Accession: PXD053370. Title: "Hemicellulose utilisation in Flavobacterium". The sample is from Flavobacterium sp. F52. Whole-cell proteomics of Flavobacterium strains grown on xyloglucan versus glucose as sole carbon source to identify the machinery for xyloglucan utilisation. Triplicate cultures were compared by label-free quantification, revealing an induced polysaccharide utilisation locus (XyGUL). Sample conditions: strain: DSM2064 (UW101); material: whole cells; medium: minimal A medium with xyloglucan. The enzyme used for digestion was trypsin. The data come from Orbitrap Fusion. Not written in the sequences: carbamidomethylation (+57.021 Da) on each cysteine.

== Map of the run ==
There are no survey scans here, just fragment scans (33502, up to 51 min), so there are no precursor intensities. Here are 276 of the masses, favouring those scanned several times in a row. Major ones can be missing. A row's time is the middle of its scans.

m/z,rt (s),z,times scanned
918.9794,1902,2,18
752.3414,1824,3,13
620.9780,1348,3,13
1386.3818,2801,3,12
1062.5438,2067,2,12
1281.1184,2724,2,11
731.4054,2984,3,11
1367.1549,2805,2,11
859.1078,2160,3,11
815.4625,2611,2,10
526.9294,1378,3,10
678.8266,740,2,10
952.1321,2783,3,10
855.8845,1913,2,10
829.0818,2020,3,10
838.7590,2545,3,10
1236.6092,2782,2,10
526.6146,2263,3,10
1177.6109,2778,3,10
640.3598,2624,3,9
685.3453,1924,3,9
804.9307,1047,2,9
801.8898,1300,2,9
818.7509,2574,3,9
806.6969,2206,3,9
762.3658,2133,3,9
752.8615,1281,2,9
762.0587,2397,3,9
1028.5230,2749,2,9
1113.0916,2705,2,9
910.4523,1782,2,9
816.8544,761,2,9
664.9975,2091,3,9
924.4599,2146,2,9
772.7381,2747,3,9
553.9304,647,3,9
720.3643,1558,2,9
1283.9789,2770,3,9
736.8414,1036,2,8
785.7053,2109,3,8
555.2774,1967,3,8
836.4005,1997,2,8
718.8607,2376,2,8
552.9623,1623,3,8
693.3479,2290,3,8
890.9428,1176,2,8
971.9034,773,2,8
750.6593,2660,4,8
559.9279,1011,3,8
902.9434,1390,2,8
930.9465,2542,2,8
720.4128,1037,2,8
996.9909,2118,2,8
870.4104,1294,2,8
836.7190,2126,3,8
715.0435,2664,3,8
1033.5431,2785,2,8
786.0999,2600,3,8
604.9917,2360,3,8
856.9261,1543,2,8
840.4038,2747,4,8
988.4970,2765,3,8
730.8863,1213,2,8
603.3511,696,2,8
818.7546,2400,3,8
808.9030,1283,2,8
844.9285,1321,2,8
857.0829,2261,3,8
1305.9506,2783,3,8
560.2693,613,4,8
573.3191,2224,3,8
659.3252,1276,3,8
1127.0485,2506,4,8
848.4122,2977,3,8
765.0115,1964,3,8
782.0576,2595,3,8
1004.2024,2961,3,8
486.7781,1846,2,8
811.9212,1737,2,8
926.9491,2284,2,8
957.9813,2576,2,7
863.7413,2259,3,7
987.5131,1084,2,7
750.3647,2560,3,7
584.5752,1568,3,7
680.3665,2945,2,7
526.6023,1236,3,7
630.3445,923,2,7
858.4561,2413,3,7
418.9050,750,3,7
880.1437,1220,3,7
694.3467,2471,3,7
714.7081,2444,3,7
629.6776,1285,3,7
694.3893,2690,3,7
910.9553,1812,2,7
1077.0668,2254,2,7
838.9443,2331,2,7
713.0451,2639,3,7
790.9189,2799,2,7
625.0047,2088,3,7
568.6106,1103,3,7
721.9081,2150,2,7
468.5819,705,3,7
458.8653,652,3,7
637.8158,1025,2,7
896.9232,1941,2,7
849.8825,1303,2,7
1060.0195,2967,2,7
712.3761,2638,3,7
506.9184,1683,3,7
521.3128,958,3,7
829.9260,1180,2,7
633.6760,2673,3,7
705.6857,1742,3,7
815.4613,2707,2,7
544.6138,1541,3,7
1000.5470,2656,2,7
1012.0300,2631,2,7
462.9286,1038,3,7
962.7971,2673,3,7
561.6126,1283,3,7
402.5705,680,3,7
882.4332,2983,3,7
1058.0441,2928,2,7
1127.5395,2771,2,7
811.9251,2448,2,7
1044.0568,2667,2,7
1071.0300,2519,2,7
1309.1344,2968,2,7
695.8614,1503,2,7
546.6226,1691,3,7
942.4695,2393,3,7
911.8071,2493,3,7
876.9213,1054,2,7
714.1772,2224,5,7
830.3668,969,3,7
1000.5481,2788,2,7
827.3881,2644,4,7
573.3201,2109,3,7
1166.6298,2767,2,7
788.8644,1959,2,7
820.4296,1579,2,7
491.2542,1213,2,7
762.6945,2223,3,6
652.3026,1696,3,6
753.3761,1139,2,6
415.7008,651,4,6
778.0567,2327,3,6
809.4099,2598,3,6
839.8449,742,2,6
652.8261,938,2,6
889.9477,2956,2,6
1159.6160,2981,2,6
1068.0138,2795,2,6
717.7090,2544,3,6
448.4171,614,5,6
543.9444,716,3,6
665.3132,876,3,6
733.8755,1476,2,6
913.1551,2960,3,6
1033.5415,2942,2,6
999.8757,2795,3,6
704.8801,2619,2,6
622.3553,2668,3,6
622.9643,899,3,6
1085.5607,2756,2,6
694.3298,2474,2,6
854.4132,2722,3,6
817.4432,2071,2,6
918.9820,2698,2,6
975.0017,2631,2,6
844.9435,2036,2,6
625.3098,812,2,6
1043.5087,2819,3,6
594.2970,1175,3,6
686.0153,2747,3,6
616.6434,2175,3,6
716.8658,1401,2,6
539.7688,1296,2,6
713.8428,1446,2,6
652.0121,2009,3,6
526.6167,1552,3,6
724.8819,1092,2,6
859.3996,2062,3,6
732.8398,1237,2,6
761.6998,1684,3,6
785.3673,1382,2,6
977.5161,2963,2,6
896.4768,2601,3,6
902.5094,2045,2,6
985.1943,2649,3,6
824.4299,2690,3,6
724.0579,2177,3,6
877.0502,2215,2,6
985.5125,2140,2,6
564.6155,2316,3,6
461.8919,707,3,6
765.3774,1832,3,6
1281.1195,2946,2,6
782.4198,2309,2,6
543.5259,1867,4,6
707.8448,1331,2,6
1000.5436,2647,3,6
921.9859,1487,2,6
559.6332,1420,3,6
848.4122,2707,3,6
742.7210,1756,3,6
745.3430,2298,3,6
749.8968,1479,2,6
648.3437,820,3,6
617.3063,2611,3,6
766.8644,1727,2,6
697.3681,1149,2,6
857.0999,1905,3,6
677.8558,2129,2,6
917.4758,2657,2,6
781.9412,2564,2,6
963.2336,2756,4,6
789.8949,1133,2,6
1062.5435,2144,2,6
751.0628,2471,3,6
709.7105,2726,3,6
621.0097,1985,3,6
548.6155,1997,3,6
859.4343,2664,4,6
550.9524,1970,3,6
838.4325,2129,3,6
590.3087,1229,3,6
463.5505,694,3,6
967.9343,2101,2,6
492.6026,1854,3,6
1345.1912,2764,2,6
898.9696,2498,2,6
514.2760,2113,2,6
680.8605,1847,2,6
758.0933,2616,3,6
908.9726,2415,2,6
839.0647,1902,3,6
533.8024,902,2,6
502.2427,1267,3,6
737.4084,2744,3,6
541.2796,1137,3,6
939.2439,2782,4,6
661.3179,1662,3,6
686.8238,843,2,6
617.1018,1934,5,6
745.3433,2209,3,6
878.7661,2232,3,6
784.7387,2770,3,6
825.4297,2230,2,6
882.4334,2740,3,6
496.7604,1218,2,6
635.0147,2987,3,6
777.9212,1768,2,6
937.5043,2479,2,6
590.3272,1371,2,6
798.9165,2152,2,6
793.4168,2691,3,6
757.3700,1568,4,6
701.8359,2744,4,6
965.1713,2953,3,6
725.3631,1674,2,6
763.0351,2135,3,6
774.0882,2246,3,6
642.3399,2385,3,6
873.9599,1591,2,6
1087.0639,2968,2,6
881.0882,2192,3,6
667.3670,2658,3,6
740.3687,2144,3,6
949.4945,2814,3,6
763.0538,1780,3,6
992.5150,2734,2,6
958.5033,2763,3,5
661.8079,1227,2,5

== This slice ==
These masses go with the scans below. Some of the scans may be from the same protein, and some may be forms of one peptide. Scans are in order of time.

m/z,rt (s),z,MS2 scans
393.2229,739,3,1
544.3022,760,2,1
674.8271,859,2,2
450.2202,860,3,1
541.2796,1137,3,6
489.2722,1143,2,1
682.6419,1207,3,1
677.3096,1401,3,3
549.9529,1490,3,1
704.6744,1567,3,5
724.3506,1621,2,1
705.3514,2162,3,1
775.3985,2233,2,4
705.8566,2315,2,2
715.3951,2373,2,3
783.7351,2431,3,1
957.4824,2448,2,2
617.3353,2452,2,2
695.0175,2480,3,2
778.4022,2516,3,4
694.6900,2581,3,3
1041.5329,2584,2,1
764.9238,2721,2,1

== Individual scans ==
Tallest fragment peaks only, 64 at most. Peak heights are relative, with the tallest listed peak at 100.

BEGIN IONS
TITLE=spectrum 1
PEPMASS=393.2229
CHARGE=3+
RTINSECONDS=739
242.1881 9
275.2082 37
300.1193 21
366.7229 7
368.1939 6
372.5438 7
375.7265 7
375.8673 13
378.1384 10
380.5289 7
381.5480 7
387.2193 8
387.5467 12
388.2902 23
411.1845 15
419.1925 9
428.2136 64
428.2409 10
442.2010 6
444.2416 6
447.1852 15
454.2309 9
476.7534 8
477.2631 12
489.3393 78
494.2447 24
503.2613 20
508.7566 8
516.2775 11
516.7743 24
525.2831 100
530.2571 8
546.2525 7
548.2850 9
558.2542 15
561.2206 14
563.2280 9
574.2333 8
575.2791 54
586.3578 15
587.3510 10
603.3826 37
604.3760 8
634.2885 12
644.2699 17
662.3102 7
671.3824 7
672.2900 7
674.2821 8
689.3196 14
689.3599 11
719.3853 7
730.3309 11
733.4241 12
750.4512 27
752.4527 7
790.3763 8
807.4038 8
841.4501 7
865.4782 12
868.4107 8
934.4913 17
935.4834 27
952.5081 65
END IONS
Plausible peptides:
1. KPSDFNTLKK	0.99
Source protein: Response regulator rcp1 (rcp1_1, A0AAC9CXH5, Flavobacterium anhuiense)
Fragment annotation:
mz,ion
242.19,LK internal
275.21,y2
300.12,PSD internal
366.72,y6-H2O^2
375.73,y6^2
387.22,p-H2O^3
387.55,p-NH3^3
388.29,y3
411.18,b4-NH3
428.21,b4
447.19,PSDF internal
476.75,y8^2
489.34,y4
516.28,b9^2
516.77,y9-NH3^2
525.28,y9^2
558.25,b5-NH3
575.28,b5
586.36,y5-NH3
603.38,y5
672.29,b6-NH3
689.32,b6
733.42,y6-NH3
750.45,y6
790.38,b7
865.48,y7
934.49,y8-H2O
935.48,y8-NH3
952.51,y8

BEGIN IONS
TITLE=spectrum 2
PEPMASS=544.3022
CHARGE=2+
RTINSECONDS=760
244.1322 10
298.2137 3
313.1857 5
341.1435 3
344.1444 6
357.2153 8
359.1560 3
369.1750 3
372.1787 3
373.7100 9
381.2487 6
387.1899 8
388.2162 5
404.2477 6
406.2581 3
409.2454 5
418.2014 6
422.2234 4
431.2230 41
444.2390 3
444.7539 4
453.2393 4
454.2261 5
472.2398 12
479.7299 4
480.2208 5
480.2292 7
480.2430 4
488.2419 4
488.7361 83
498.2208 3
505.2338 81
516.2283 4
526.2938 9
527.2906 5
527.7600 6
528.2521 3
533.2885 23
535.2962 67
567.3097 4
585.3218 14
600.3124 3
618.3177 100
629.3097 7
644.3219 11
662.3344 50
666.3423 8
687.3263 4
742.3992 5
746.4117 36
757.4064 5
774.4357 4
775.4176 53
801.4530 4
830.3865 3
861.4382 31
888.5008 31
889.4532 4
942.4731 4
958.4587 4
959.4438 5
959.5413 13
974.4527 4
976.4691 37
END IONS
Plausible peptides:
1. QAILEEKEK	0.99
Fragment annotation:
mz,ion
298.21,AIL internal
313.19,b3
388.22,y6^2
404.25,y3
409.25,b4-NH3
444.75,y7^2
516.23,EEKE internal
533.29,y4
535.30,p-H2O^2
644.32,y5-H2O
662.33,y5
666.34,b6-H2O
757.41,y6-H2O
775.42,y6
888.50,y7
959.54,y8

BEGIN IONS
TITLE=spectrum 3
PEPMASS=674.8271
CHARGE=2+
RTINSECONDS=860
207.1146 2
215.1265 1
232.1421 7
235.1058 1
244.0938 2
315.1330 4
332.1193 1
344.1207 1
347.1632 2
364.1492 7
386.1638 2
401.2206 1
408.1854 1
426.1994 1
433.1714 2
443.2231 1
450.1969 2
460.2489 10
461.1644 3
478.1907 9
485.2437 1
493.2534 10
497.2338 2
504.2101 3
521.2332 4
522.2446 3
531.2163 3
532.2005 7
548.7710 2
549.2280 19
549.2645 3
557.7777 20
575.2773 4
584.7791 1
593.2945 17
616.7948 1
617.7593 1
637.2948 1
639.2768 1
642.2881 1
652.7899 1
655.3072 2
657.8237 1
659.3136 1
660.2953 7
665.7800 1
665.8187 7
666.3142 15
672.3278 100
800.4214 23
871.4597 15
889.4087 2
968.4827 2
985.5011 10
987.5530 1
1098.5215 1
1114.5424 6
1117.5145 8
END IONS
Plausible peptides:
1. YAENAKPDLDGR	0.99
Source protein: 3-methyl-2-oxobutanoate dehydrogenase (2-methylpropanoyl-transferring) (SAMN02927916_0123, A0ABY0M5D7, Flavobacterium anhuiense)
Fragment annotation:
mz,ion
207.11,a2
232.14,y2
235.11,b2
244.09,EN internal
347.16,y3
364.15,b3
386.16,AENA internal
443.22,y4-NH3
450.20,a4
460.25,y4
461.16,b4-NH3
478.19,b4
493.25,y9^2
521.23,a5
531.22,b5-H2O
532.20,b5-NH3
548.77,y10-H2O^2
549.23,b5
549.26,y10-NH3^2
557.78,y10^2
575.28,y5
584.78,y11-NH3^2
593.29,y11^2
655.31,y6-NH3
659.31,b6-H2O
660.30,b6-NH3
665.82,p-H2O^2
666.31,p-NH3^2
672.33,y6
800.42,y7
871.46,y8
889.41,b8
968.48,y9-NH3
985.50,y9
1114.54,y10
1117.51,b10

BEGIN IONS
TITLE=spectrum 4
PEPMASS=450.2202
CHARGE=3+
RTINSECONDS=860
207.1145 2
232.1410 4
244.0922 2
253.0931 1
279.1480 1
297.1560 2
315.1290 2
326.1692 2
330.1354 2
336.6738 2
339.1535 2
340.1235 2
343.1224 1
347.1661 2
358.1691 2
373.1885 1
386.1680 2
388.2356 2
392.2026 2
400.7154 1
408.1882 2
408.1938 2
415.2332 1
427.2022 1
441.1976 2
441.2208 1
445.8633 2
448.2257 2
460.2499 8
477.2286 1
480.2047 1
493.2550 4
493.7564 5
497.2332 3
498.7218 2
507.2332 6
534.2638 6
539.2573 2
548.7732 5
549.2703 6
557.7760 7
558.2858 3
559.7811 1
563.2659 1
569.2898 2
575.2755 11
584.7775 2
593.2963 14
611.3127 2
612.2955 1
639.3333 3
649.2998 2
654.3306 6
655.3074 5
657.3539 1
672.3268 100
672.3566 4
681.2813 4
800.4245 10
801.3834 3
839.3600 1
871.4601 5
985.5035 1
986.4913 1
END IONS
Same neutral mass as scan 3, at another charge and at about the same time. The peaks in common include scan 3's y5, y6, y7, y8, y9, y9^2, y10^2 and y11^2.
Plausible peptides:
1. YAENAKPDLDGR	0.99
Source protein: 3-methyl-2-oxobutanoate dehydrogenase (2-methylpropanoyl-transferring) (SAMN02927916_0123, A0ABY0M5D7, Flavobacterium anhuiense)
Fragment annotation:
mz,ion
207.11,a2
232.14,y2
244.09,EN internal
315.13,AEN internal
326.17,PDL internal
347.17,y3
386.17,AENA internal
392.20,y7-NH3^2
400.72,y7^2
441.20,PDLD internal
460.25,y4
493.26,y9^2
548.77,y10-H2O^2
549.27,y10-H2O^2 13C
557.78,y10^2
575.28,y5
584.78,y11-NH3^2
593.30,y11^2
655.31,y6-NH3
672.33,y6
800.42,y7
871.46,y8
985.50,y9

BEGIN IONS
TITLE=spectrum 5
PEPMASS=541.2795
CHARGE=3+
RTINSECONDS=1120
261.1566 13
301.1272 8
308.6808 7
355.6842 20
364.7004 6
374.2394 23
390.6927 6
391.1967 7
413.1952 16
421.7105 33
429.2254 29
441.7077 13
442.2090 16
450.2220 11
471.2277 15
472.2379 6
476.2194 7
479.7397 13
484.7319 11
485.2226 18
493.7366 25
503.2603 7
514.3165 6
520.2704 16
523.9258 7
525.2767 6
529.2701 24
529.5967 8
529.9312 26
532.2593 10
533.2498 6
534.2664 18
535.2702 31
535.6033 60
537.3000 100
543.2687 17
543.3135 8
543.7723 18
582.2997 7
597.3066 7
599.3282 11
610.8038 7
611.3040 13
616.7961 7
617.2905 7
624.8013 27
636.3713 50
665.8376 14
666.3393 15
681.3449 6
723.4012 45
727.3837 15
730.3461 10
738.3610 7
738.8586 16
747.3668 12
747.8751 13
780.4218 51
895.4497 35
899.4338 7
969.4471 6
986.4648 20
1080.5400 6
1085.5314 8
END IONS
Plausible peptides:
1. KYHLGQDGSVYLNK	0.99
Fragment annotation:
mz,ion
261.16,y2
301.13,YH internal
355.68,b6-NH3^2
374.24,y3
391.20,YLN internal
413.20,b7-NH3^2
421.71,b7^2
429.23,b3
441.71,b8-NH3^2
450.22,b8^2
484.73,b9-H2O^2
485.22,b9-NH3^2
493.74,b9^2
503.26,y9-H2O^2
520.27,y4-NH3
525.28,b4-NH3
532.26,y10-NH3^2
534.27,b10-H2O^2
535.27,p-H2O^3
535.60,p-NH3^3
537.30,y4
543.27,b10^2
543.77,b10^2 13C
582.30,b5-NH3
597.31,y11^2
599.33,b5
624.80,b11^2
636.37,y5
665.84,y12^2
666.34,y12^2 13C
681.34,b12^2
723.40,y6
727.38,b6
738.36,b13^2
738.86,y13-NH3^2
747.37,y13^2
747.88,y13^2 13C
780.42,y7
895.45,y8
899.43,b8
969.45,b9-NH3
986.46,b9
1080.54,y10
1085.53,b10

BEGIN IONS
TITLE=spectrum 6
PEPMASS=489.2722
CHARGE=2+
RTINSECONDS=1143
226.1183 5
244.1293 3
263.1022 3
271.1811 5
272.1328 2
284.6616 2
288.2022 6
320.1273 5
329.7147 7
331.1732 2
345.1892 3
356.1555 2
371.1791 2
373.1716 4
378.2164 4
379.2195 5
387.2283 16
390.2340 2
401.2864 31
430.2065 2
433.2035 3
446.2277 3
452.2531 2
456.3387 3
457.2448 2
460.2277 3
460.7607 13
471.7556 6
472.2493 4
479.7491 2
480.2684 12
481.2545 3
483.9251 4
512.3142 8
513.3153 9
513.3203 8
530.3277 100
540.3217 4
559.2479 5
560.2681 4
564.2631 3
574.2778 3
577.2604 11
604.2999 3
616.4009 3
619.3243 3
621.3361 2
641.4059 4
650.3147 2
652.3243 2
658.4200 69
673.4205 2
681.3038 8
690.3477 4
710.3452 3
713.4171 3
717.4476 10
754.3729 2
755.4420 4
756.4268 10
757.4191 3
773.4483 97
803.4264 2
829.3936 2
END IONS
Plausible peptides:
1. GFDKEIIR	0.99
Source protein: DUF4265 domain-containing protein (SAMN02927916_2006, A0ABY0LN73, Flavobacterium anhuiense)
Fragment annotation:
mz,ion
244.13,DK internal
263.10,FD internal
288.20,y2
329.71,y5^2
373.17,DKE internal
387.23,y6^2
401.29,y3
430.21,b4-H2O
452.25,y7-NH3^2
460.76,y7^2
480.27,p-H2O^2
512.31,y4-H2O
530.33,y4
559.25,b5-H2O
577.26,b5
658.42,y5
690.35,b6
755.44,y6-H2O
756.43,y6-NH3
773.45,y6
803.43,b7

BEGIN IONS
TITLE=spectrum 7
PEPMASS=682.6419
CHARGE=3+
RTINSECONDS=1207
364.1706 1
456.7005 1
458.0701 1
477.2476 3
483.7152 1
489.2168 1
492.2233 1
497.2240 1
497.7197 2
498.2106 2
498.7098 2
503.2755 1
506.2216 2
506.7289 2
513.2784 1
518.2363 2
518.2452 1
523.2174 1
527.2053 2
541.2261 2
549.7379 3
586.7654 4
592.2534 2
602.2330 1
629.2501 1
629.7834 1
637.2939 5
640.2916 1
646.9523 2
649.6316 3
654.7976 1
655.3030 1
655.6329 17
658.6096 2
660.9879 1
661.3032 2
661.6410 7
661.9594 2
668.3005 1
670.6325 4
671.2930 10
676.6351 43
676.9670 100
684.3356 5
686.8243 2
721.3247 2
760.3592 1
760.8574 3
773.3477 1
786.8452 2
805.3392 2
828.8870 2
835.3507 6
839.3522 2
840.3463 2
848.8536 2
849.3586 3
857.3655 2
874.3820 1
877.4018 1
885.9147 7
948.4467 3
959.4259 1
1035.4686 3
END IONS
Plausible peptides:
1. QM(ox)GGHFVTHSLNEDGSWK	0.99
Source protein: 3-methyl-2-oxobutanoate dehydrogenase (2-methylpropanoyl-transferring) (SAMN02927916_0123, A0ABY0M5D7, Flavobacterium anhuiense)
Fragment annotation:
mz,ion
477.25,y4
497.22,b9-H2O^2
497.72,b9-NH3^2
506.22,b9^2
518.24,y9^2
527.21,b5
541.23,b10-NH3^2
549.74,b10^2
586.77,y10^2
637.29,y11^2
654.80,b12-NH3^2
655.30,b12-NH3^2 13C
661.30,p-CH4SO^3
676.64,p-H2O^3
676.97,p-NH3^3
686.82,y12^2
721.32,y6
760.36,y13^2
773.35,b7
805.34,b15-NH3^2
828.89,y14^2
835.35,y7
848.85,b16-NH3^2
849.36,b16-NH3^2 13C
857.37,b16^2
874.38,b8
877.40,y16-NH3^2
885.91,y16^2
948.45,y8
959.43,y17^2
1035.47,y9

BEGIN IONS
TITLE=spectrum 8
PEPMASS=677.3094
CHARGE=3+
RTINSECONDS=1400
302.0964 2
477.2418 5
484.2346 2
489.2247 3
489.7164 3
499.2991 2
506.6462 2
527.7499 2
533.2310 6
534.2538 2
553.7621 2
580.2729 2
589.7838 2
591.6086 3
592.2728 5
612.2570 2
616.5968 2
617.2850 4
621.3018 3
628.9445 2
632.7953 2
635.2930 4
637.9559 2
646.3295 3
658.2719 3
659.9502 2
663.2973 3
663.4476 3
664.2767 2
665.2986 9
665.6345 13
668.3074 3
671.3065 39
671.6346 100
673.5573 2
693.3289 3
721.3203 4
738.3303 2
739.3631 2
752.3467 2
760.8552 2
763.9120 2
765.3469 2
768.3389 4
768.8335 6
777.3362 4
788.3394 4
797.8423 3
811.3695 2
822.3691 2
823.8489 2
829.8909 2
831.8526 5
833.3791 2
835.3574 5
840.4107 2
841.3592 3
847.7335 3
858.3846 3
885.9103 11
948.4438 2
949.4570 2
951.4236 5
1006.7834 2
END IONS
Against scan 7, this peptide measures about 16.00 Da lighter. Shared peaks include that scan's y4, y6, y7, y8 and y16^2. Shifted by that mass, divided by the ion's charge: scan 7's b8 to 858.38, y17^2 to 951.42.
Plausible peptides:
1. QMGGHFVTHSLNEDGSWK	0.99
Source protein: 3-methyl-2-oxobutanoate dehydrogenase (2-methylpropanoyl-transferring) (SAMN02927916_0123, A0ABY0M5D7, Flavobacterium anhuiense)
Fragment annotation:
mz,ion
302.10,EDG internal
477.24,y4
489.22,b9-H2O^2
489.72,b9-NH3^2
533.23,b10-NH3^2
589.78,b11-NH3^2
592.27,y5
658.27,b6
671.31,p-H2O^3
671.63,p-NH3^3
721.32,y6
768.34,b14-H2O^2
768.83,b14-NH3^2
777.34,b14^2
835.36,y7
841.36,b8-NH3
858.38,b8
885.91,y16^2
948.44,y8
951.42,y17^2

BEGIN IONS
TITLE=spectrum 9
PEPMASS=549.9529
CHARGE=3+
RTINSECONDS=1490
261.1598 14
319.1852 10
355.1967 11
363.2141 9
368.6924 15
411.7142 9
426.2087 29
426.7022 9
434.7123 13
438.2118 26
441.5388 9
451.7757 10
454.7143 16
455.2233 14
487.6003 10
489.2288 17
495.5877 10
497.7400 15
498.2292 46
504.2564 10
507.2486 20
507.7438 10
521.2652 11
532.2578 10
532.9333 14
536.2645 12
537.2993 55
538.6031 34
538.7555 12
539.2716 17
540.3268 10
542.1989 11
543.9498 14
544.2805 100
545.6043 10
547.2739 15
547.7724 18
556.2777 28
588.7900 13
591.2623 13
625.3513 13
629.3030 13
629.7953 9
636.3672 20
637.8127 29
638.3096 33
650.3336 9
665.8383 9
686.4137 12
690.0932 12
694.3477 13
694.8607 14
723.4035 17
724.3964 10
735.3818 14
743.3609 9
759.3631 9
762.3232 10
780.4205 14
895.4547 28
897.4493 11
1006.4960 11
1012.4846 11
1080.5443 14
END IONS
Relative to scan 5, the neutral mass is about 26.02 Da heavier. Recurring here: scan 5's y2, y4, y5, y6, y7, y8, y10 and y12^2. Moved by the same mass, divided by the ion's charge: that scan's b5 to 625.35, b7^2 to 434.71, b9 to 1012.48, b10^2 to 556.28, b11^2 to 637.81.
Plausible peptides:
1. (+26)-KYHLGQDGSVYLNK	0.80
2. another sequence or form	0.20
Fragment annotation:
mz,ion
261.16,y2
368.69,b6-NH3^2
426.21,b7-NH3^2
434.71,b7^2
438.21,b3-NH3
454.71,b8-NH3^2
497.74,b9-H2O^2
498.23,b9-NH3^2
532.26,y10-NH3^2
537.30,y4
543.95,p-H2O^3
544.28,p-NH3^3
547.27,b10-H2O^2
547.77,b10-NH3^2
556.28,b10^2
588.79,y11-NH3^2
625.35,b5
629.30,b11-NH3^2
636.37,y5
637.81,b11^2
638.31,b11^2 13C
665.84,y12^2
694.35,b12^2
723.40,y6
735.38,b6-H2O
780.42,y7
895.45,y8
1006.50,y9-NH3
1012.48,b9
1080.54,y10

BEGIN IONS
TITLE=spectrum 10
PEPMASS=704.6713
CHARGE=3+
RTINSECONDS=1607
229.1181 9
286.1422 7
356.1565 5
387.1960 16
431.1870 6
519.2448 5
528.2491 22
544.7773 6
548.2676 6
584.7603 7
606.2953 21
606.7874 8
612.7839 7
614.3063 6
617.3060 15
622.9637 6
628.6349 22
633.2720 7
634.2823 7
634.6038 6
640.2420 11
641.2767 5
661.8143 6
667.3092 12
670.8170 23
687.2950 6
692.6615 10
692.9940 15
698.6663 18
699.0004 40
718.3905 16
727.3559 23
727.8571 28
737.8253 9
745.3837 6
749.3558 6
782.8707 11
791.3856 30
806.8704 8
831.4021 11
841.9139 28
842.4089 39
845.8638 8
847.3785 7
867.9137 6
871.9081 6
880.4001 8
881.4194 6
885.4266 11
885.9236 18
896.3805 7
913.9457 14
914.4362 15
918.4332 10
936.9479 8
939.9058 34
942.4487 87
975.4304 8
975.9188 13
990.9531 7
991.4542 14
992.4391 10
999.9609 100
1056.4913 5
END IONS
Plausible peptides: unknown

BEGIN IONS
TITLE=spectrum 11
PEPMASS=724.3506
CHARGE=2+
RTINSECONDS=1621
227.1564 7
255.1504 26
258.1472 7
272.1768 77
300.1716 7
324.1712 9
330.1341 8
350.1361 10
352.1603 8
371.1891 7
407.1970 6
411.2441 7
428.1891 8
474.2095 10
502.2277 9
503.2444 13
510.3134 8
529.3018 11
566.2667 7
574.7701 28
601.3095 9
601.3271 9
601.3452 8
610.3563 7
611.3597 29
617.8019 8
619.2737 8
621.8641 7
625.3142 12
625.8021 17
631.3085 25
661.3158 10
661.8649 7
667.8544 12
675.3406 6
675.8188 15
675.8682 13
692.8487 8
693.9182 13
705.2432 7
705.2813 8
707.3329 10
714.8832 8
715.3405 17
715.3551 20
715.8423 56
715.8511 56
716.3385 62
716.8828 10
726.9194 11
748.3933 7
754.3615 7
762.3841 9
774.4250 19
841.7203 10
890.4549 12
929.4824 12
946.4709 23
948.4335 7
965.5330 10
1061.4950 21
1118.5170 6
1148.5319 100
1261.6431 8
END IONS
Plausible peptides:
1. WLSDGDYTVVHR	0.99
Fragment annotation:
mz,ion
272.18,a2
300.17,b2
411.24,y3
502.23,b4
510.31,y4
574.77,y10^2
611.36,y5
631.31,y11^2
715.34,p-H2O^2
715.84,p-NH3^2
716.34,p-NH3^2 13C
774.43,y6
946.47,y8
1061.50,y9
1118.52,b10-H2O
1148.53,y10

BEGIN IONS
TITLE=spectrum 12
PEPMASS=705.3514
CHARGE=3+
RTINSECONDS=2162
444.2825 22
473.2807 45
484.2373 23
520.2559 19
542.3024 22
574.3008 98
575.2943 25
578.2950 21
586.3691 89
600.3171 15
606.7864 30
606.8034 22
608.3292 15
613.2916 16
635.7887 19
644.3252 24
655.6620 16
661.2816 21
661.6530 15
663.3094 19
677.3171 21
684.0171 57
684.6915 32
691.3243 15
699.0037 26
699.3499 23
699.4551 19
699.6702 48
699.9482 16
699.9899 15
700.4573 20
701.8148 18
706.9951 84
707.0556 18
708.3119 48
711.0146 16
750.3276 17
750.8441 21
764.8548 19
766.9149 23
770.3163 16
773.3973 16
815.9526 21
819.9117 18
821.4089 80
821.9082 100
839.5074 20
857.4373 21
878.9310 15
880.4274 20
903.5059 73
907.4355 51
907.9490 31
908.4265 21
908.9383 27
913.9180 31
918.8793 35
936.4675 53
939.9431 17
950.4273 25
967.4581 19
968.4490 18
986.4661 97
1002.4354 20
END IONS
Plausible peptides:
1. LEGIWHSGSPM(ox)GM(ox)IINAIR	0.99
Source protein: 3-methyl-2-oxobutanoate dehydrogenase (2-methylpropanoyl-transferring) (SAMN02927916_0123, A0ABY0M5D7, Flavobacterium anhuiense)
Fragment annotation:
mz,ion
473.28,y4
484.24,b9^2
542.30,y10-CH4SO^2
574.30,y10^2
586.37,y5
684.02,p-CH4SO^3
699.35,p-H2O^3
699.46,y6
699.67,p-NH3^3
708.31,b13^2
764.85,b14^2
839.51,y8-CH4SO
880.43,b8
903.51,y8
907.95,y16^2
913.92,b17^2
936.47,y17^2
967.46,b9

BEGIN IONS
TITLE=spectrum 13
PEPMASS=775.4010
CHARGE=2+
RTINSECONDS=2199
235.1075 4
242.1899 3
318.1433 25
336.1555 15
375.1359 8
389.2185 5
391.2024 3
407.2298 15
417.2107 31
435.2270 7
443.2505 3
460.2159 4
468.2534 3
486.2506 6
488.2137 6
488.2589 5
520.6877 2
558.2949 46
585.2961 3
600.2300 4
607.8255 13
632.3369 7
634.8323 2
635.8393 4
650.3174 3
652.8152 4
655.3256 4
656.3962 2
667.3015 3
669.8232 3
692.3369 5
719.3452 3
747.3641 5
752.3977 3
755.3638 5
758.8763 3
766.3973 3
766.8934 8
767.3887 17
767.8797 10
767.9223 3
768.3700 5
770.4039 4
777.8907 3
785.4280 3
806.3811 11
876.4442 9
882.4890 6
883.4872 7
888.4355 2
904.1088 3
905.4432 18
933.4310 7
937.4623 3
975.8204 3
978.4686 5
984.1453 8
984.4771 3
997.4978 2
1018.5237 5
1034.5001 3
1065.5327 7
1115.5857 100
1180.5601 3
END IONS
Plausible peptides:
1. YATVPIVNMESAVR	0.99
Fragment annotation:
mz,ion
235.11,b2
318.14,b3-H2O
336.16,b3
407.23,a4
417.21,b4-H2O
435.23,b4
558.29,y10^2
607.83,y11^2
692.34,y6
766.40,p-H2O^2
766.89,p-NH3^2
806.38,y7
888.44,y8-NH3
905.44,y8
1018.52,y9
1115.59,y10

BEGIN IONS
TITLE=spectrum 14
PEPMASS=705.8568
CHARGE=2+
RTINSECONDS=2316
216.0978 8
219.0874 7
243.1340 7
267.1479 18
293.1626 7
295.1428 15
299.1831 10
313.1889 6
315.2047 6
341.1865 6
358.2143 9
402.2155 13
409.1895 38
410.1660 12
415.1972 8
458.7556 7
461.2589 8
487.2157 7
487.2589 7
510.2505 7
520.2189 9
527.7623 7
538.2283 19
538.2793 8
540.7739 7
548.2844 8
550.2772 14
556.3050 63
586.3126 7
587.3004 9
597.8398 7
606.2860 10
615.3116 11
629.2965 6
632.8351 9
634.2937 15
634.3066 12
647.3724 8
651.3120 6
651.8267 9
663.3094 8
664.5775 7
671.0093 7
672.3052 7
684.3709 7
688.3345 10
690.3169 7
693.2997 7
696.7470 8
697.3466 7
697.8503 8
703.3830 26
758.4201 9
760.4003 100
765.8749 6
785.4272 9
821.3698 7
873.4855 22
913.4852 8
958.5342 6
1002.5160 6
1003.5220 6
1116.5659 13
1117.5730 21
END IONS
Plausible peptides:
1. FFNELGFPTNPK	0.99
Source protein: Lactoylglutathione lyase-like protein (NU08_4059, A0A444VU00, Flavobacterium anhuiense)
Fragment annotation:
mz,ion
216.10,TN internal
243.13,EL internal
267.15,a2
295.14,b2
341.19,y3-NH3
358.21,y3
409.19,b3
520.22,b4-H2O
538.23,b4
550.28,y10-NH3^2
556.31,y5
634.29,b5-NH3
651.31,b5
690.32,b6-H2O
697.35,p-NH3^2
697.85,p-NH3^2 13C
703.38,y6
760.40,y7
873.49,y8
1002.52,y9
1003.52,y9 13C
1116.57,y10

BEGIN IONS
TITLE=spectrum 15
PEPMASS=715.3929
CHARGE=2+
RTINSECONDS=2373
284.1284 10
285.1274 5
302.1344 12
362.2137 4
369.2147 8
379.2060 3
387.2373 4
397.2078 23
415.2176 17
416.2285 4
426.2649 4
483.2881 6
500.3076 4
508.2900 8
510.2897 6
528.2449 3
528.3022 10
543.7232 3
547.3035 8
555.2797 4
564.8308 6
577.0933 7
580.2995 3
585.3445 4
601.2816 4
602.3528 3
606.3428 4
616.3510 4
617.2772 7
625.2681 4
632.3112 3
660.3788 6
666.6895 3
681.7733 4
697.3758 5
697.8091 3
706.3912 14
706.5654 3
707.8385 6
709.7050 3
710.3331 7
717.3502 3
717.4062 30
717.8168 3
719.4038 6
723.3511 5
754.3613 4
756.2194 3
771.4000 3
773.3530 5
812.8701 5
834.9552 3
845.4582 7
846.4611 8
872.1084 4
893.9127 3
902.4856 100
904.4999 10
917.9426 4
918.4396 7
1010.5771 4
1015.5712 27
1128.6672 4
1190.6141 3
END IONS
Plausible peptides:
1. EATIIGQGIGMALR	0.99
Source protein: 3-methyl-2-oxobutanoate dehydrogenase (2-methylpropanoyl-transferring) (SAMN02927916_0123, A0ABY0M5D7, Flavobacterium anhuiense)
Fragment annotation:
mz,ion
302.13,b3
397.21,b4-H2O
415.22,b4
500.31,a5
508.29,y10^2
510.29,b5-H2O
528.30,b5
547.30,y5
564.83,y11^2
660.38,y6
706.39,p-H2O^2
717.41,y7
845.46,y8
902.49,y9
1015.57,y10

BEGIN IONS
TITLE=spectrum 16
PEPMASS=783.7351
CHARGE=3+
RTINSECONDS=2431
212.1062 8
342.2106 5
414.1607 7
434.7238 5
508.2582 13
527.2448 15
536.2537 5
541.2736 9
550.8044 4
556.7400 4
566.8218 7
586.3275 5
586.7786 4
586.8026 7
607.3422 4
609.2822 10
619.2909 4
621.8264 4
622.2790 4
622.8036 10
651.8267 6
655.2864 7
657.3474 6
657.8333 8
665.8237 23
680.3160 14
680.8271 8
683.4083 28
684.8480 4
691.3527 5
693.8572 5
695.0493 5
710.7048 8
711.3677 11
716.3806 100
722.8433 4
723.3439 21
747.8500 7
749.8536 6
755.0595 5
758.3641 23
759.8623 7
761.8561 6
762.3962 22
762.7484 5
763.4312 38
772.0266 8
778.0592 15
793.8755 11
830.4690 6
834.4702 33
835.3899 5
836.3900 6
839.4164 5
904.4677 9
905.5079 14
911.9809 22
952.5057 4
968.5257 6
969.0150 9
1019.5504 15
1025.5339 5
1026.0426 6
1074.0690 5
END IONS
Plausible peptides:
1. SDPNIGKNPM(ox)FLNAAGVFDVVK	0.99
Fragment annotation:
mz,ion
414.16,b4
527.24,b5
566.82,y11^2
607.34,y5
609.28,b11^2
619.29,PM(ox)FLN internal
665.82,b12^2
716.38,y20^3
722.84,b13^2
749.85,b14-NH3^2
758.36,b14^2
762.40,y14^2
763.43,y7
778.06,p-NH3^3
793.88,b15^2
834.47,y8
905.51,y9
911.98,y17^2
968.53,y18^2
1019.55,y10
1025.53,y19^2
1026.04,y19^2 13C
1074.07,y20^2
Likely also present: FFRPGYAIEYDYFPPTQLK [z=3] - y6 683.41, y7 830.47, b7 839.42, b8 952.51

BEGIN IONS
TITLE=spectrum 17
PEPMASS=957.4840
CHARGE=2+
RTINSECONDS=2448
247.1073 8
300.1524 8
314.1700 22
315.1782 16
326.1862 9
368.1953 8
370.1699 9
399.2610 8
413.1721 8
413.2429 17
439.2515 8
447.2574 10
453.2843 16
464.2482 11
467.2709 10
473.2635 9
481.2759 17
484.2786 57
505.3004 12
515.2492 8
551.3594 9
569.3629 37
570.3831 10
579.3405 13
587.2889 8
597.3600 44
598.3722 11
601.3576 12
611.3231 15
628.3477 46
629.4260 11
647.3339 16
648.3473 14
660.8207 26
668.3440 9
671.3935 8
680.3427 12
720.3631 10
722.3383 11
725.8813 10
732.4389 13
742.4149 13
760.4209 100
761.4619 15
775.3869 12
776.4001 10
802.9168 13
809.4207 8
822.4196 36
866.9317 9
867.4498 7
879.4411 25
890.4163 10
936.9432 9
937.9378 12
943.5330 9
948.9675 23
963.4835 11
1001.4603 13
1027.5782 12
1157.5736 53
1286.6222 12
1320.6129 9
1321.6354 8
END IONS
Plausible peptides:
1. GVNPIFPTYGSEFSISAK	0.90
Fragment annotation:
mz,ion
368.20,b4
453.28,a5
464.25,b5-NH3
481.28,b5
505.30,y5
611.32,b6-NH3
628.35,b6
809.42,b8-NH3
822.42,y15^2
879.44,y16^2
948.97,p-NH3^2
1286.62,y12

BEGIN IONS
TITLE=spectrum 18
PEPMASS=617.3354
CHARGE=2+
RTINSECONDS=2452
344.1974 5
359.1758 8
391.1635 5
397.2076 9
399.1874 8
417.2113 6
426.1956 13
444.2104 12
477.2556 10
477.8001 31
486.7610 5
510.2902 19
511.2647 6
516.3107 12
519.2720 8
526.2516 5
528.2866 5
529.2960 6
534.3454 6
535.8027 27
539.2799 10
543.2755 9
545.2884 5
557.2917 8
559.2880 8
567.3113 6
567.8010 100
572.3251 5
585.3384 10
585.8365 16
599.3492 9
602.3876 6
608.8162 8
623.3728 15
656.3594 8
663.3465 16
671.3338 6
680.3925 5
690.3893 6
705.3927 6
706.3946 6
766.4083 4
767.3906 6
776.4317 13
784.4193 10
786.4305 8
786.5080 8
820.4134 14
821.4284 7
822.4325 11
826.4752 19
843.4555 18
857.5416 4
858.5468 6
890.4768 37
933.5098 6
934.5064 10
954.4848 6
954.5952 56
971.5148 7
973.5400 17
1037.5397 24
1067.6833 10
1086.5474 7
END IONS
Plausible peptides:
1. VPFNLM(ox)ELVR	0.99
Fragment annotation:
mz,ion
344.20,b3
516.31,y4
519.27,y8^2
535.80,y9-CH4SO^2
559.29,y9-NH3^2
567.80,y9^2
585.34,p-CH4SO^2
599.35,y5-CH4SO
608.82,p-NH3^2
663.35,y5
776.43,y6
826.48,y7-CH4SO
890.48,y7
973.54,y8-CH4SO
1037.54,y8
Likely also present: INDTIVQLPAAIDVLKK [z=3] - b4 444.21, b5 557.29, y5 602.39, b6 656.36, b7 784.42, y7 786.51, y8 857.54, y9 954.60, y10 1067.68

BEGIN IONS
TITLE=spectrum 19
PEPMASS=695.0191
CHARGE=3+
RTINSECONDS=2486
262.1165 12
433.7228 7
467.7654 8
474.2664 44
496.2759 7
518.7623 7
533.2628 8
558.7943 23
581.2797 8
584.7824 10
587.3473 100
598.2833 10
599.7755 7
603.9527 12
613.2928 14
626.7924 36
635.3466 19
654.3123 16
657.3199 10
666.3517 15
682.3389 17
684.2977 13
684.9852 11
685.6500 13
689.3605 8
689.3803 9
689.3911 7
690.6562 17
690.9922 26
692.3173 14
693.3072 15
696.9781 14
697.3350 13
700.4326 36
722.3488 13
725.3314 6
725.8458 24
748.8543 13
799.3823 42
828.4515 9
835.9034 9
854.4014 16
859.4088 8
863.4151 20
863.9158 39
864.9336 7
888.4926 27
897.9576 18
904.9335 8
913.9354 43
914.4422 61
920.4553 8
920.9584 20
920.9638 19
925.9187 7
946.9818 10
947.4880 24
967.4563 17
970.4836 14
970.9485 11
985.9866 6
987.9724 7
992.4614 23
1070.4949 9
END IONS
Compared with scan 12, the neutral mass is about 31.00 Da lighter. The peaks in common include that scan's b9. Shifted by that mass, divided by the ion's charge: that scan's y10^2 to 558.79, y17^2 to 920.96.
Plausible peptides:
1. LEGIWHSGSPMGMIIN(deam)AIR	0.85
2. another sequence or form	0.15
Source protein: 3-methyl-2-oxobutanoate dehydrogenase (2-methylpropanoyl-transferring) (SAMN02927916_0123, A0ABY0M5D7, Flavobacterium anhuiense)
Fragment annotation:
mz,ion
474.27,y4
558.79,y10^2
587.35,y5
598.28,b11^2
626.79,b12^2
657.32,y18^3
692.32,b13^2
700.43,y6
748.85,b14^2
835.90,y15^2
854.40,b16-NH3^2
888.49,y8
920.96,y17^2
967.46,b9

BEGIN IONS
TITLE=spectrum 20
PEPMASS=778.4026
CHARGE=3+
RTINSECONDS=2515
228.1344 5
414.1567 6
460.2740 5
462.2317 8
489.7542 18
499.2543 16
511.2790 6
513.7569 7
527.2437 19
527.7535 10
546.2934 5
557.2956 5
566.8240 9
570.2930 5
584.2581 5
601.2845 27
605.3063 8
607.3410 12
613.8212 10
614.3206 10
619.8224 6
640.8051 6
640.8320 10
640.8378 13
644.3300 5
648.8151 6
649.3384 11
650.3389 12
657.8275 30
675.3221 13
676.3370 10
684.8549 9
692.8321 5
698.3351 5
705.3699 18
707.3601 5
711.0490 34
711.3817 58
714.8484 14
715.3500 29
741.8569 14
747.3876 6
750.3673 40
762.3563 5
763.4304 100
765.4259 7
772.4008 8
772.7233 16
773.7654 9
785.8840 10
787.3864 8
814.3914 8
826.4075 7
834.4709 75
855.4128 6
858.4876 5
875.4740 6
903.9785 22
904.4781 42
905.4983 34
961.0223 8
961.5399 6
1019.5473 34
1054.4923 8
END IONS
Relative to scan 16, the neutral mass is about 16.00 Da lighter. The peaks in common include scan 16's b4, b5, y5, y7, y8, y9, y10 and y11^2. Moved by the same mass, divided by the ion's charge: scan 16's b11^2 to 601.28, b12^2 to 657.83, b13^2 to 714.85, b14^2 to 750.37, b15^2 to 785.88.
Plausible peptides:
1. SDPNIGKNPMFLNAAGVFDVVK	0.99
Fragment annotation:
mz,ion
228.13,NI internal
414.16,b4
460.27,y4
462.23,b9^2
527.24,b5
527.75,b10^2
566.82,y11^2
584.26,b6
601.28,b11^2
607.34,y5
648.82,b12-H2O^2
657.83,b12^2
711.05,y20^3
711.38,y20^3 13C
714.85,b13^2
741.86,b14-NH3^2
750.37,b14^2
763.43,y7
772.40,p-H2O^3
772.72,p-NH3^3
785.88,b15^2
814.39,b16^2
826.41,b8
834.47,y8
855.41,b17-NH3^2
875.47,y16^2
903.98,y17^2
904.48,y17^2 13C
905.50,y9
1019.55,y10
1054.49,b10

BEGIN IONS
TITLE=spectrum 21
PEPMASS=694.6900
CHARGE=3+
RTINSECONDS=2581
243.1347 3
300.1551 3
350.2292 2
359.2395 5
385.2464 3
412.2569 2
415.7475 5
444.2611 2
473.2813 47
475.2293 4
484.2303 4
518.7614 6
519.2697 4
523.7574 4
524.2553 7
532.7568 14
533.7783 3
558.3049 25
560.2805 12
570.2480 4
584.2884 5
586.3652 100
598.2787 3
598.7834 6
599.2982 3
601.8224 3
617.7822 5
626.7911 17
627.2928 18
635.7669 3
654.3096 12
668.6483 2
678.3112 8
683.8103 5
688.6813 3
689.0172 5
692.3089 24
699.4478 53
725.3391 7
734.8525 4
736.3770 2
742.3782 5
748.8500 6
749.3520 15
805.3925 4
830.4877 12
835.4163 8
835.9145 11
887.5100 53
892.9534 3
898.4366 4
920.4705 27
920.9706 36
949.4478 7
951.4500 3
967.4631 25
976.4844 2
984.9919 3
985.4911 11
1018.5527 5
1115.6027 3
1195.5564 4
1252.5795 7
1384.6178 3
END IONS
Compared with scan 19, this peptide measures about 0.99 Da lighter. Shared peaks include scan 19's b9, b11^2, b12^2, b13^2 and b14^2. Shifted by that mass, divided by the ion's charge: that scan's y4 to 473.28, y5 to 586.37, y6 to 699.45, y8 to 887.51, y10^2 to 558.30.
Plausible peptides:
1. LEGIWHSGSPMGMIINAIR	0.99
Source protein: 3-methyl-2-oxobutanoate dehydrogenase (2-methylpropanoyl-transferring) (SAMN02927916_0123, A0ABY0M5D7, Flavobacterium anhuiense)
Fragment annotation:
mz,ion
243.13,b2
300.16,b3
350.23,y6^2
359.24,y3
412.26,IINA internal
415.75,y7^2
444.26,y8^2
473.28,y4
475.23,b9-H2O^2
484.23,b9^2
523.76,b10-H2O^2
532.76,b10^2
558.30,y10^2
586.37,y5
598.28,b11^2
601.82,y11^2
617.78,b12-H2O^2
626.79,b12^2
627.29,b12^2 13C
688.68,p-H2O^3
689.02,p-NH3^3
692.31,b13^2
699.45,y6
736.38,b6
742.38,y14^2
748.85,b14^2
805.39,b15^2
830.49,y7
835.42,y15^2
835.91,y15^2 13C
887.51,y8
920.47,y17^2
920.97,y17^2 13C
949.45,b9-H2O
967.46,b9
976.48,y18-NH3^2
984.99,y18^2
1018.55,y9
1115.60,y10
1195.56,b11
1252.58,b12

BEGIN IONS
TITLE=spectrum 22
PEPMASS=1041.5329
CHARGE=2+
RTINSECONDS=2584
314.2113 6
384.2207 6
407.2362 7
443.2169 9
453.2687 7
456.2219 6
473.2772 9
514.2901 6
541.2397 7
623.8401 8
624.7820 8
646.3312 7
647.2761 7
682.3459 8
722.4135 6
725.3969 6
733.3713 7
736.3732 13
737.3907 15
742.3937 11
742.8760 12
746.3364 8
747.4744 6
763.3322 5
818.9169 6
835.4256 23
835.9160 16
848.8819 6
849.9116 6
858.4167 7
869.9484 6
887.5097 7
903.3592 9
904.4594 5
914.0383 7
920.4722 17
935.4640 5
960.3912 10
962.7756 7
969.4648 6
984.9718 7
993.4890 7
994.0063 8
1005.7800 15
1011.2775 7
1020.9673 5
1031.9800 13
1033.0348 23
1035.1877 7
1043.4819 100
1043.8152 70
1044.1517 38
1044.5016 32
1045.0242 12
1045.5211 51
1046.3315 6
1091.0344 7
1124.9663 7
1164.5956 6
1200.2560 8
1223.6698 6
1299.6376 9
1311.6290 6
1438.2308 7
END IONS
Same neutral mass as scan 21, at another charge and at about the same time. Shared peaks include that scan's b6, y4, y8, y14^2, y15^2 and y17^2.
Plausible peptides:
1. LEGIWHSGSPMGMIINAIR	0.90
Source protein: 3-methyl-2-oxobutanoate dehydrogenase (2-methylpropanoyl-transferring) (SAMN02927916_0123, A0ABY0M5D7, Flavobacterium anhuiense)
Fragment annotation:
mz,ion
473.28,y4
733.37,y14-H2O^2
736.37,b6
742.39,y14^2
835.43,y15^2
887.51,y8
920.47,y17^2
1033.03,p-NH3^2

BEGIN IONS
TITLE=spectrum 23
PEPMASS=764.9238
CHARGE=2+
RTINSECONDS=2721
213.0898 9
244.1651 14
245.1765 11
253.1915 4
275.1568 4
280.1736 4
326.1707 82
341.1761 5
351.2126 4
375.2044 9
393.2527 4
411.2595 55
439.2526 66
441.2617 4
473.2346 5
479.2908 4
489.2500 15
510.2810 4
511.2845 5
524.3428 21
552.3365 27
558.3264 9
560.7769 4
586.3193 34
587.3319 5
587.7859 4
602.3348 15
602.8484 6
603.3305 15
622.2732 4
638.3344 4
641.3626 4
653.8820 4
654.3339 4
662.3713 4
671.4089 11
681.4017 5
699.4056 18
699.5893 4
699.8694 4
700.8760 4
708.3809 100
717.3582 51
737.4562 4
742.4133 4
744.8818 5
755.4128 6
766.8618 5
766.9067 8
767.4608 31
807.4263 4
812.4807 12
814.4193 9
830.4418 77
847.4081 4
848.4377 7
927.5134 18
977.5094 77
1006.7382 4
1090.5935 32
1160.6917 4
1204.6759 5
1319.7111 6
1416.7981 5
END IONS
Plausible peptides:
1. LPDILFLDLNMPK	0.99
Source protein: Response regulator rcp1 (rcp1_1, A0AAC9CXH5, Flavobacterium anhuiense)
Fragment annotation:
mz,ion
244.17,y2
326.17,b3
375.20,y3
411.26,a4
439.25,b4
489.25,y4
524.34,a5
552.34,b5
586.32,PDILF internal
602.33,y5
671.41,a6
681.40,b6-H2O
699.41,b6
699.87,y12-NH3^2
708.38,y12^2
717.36,y6
830.44,y7
927.51,b8
977.51,y8
1090.59,y9

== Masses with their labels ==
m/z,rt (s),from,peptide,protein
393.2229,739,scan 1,KPSDFNTLKK,Response regulator rcp1 (A0AAC9CXH5)
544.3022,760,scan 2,QAILEEKEK,-
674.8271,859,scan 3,YAENAKPDLDGR,3-methyl-2-oxobutanoate dehydrogenase (2-methylpropanoyl-transferring) (A0ABY0M5D7)
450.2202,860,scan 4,YAENAKPDLDGR,3-methyl-2-oxobutanoate dehydrogenase (2-methylpropanoyl-transferring) (A0ABY0M5D7)
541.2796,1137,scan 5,KYHLGQDGSVYLNK,-
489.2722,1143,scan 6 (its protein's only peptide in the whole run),GFDKEIIR,DUF4265 domain-containing protein (A0ABY0LN73) (rests on one peptide)
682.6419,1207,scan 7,QM(ox)GGHFVTHSLNEDGSWK,3-methyl-2-oxobutanoate dehydrogenase (2-methylpropanoyl-transferring) (A0ABY0M5D7)
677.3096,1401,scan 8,QMGGHFVTHSLNEDGSWK,3-methyl-2-oxobutanoate dehydrogenase (2-methylpropanoyl-transferring) (A0ABY0M5D7)
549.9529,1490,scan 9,(+26)-KYHLGQDGSVYLNK (uncertain),-
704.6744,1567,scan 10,unlabelled,-
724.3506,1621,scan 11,WLSDGDYTVVHR,-
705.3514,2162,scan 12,LEGIWHSGSPM(ox)GM(ox)IINAIR,3-methyl-2-oxobutanoate dehydrogenase (2-methylpropanoyl-transferring) (A0ABY0M5D7)
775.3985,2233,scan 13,YATVPIVNMESAVR,-
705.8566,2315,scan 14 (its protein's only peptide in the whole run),FFNELGFPTNPK,Lactoylglutathione lyase-like protein (A0A444VU00) (rests on one peptide)
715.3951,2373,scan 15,EATIIGQGIGMALR,3-methyl-2-oxobutanoate dehydrogenase (2-methylpropanoyl-transferring) (A0ABY0M5D7)
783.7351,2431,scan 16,SDPNIGKNPM(ox)FLNAAGVFDVVK,-
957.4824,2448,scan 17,GVNPIFPTYGSEFSISAK,-
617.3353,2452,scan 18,VPFNLM(ox)ELVR,-
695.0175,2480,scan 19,LEGIWHSGSPMGMIIN(deam)AIR,3-methyl-2-oxobutanoate dehydrogenase (2-methylpropanoyl-transferring) (A0ABY0M5D7)
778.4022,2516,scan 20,SDPNIGKNPMFLNAAGVFDVVK,-
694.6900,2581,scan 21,LEGIWHSGSPMGMIINAIR,3-methyl-2-oxobutanoate dehydrogenase (2-methylpropanoyl-transferring) (A0ABY0M5D7)
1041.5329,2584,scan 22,LEGIWHSGSPMGMIINAIR,3-methyl-2-oxobutanoate dehydrogenase (2-methylpropanoyl-transferring) (A0ABY0M5D7)
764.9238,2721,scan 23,LPDILFLDLNMPK,Response regulator rcp1 (A0AAC9CXH5)

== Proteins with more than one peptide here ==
- Scans 1 and 23: 2 peptides of Response regulator rcp1 (rcp1_1, A0AAC9CXH5, Flavobacterium anhuiense). These scans cover residues 54-66 and 113-122 of its 149 residues.
- Scans 3, 4, 7, 8, 12, 15, 19, 21 and 22: 4 peptides of 3-methyl-2-oxobutanoate dehydrogenase (2-methylpropanoyl-transferring) (SAMN02927916_0123, A0ABY0M5D7, Flavobacterium anhuiense). These scans cover residues 112-129, 461-472, 525-538 and 587-605 of its 804 residues.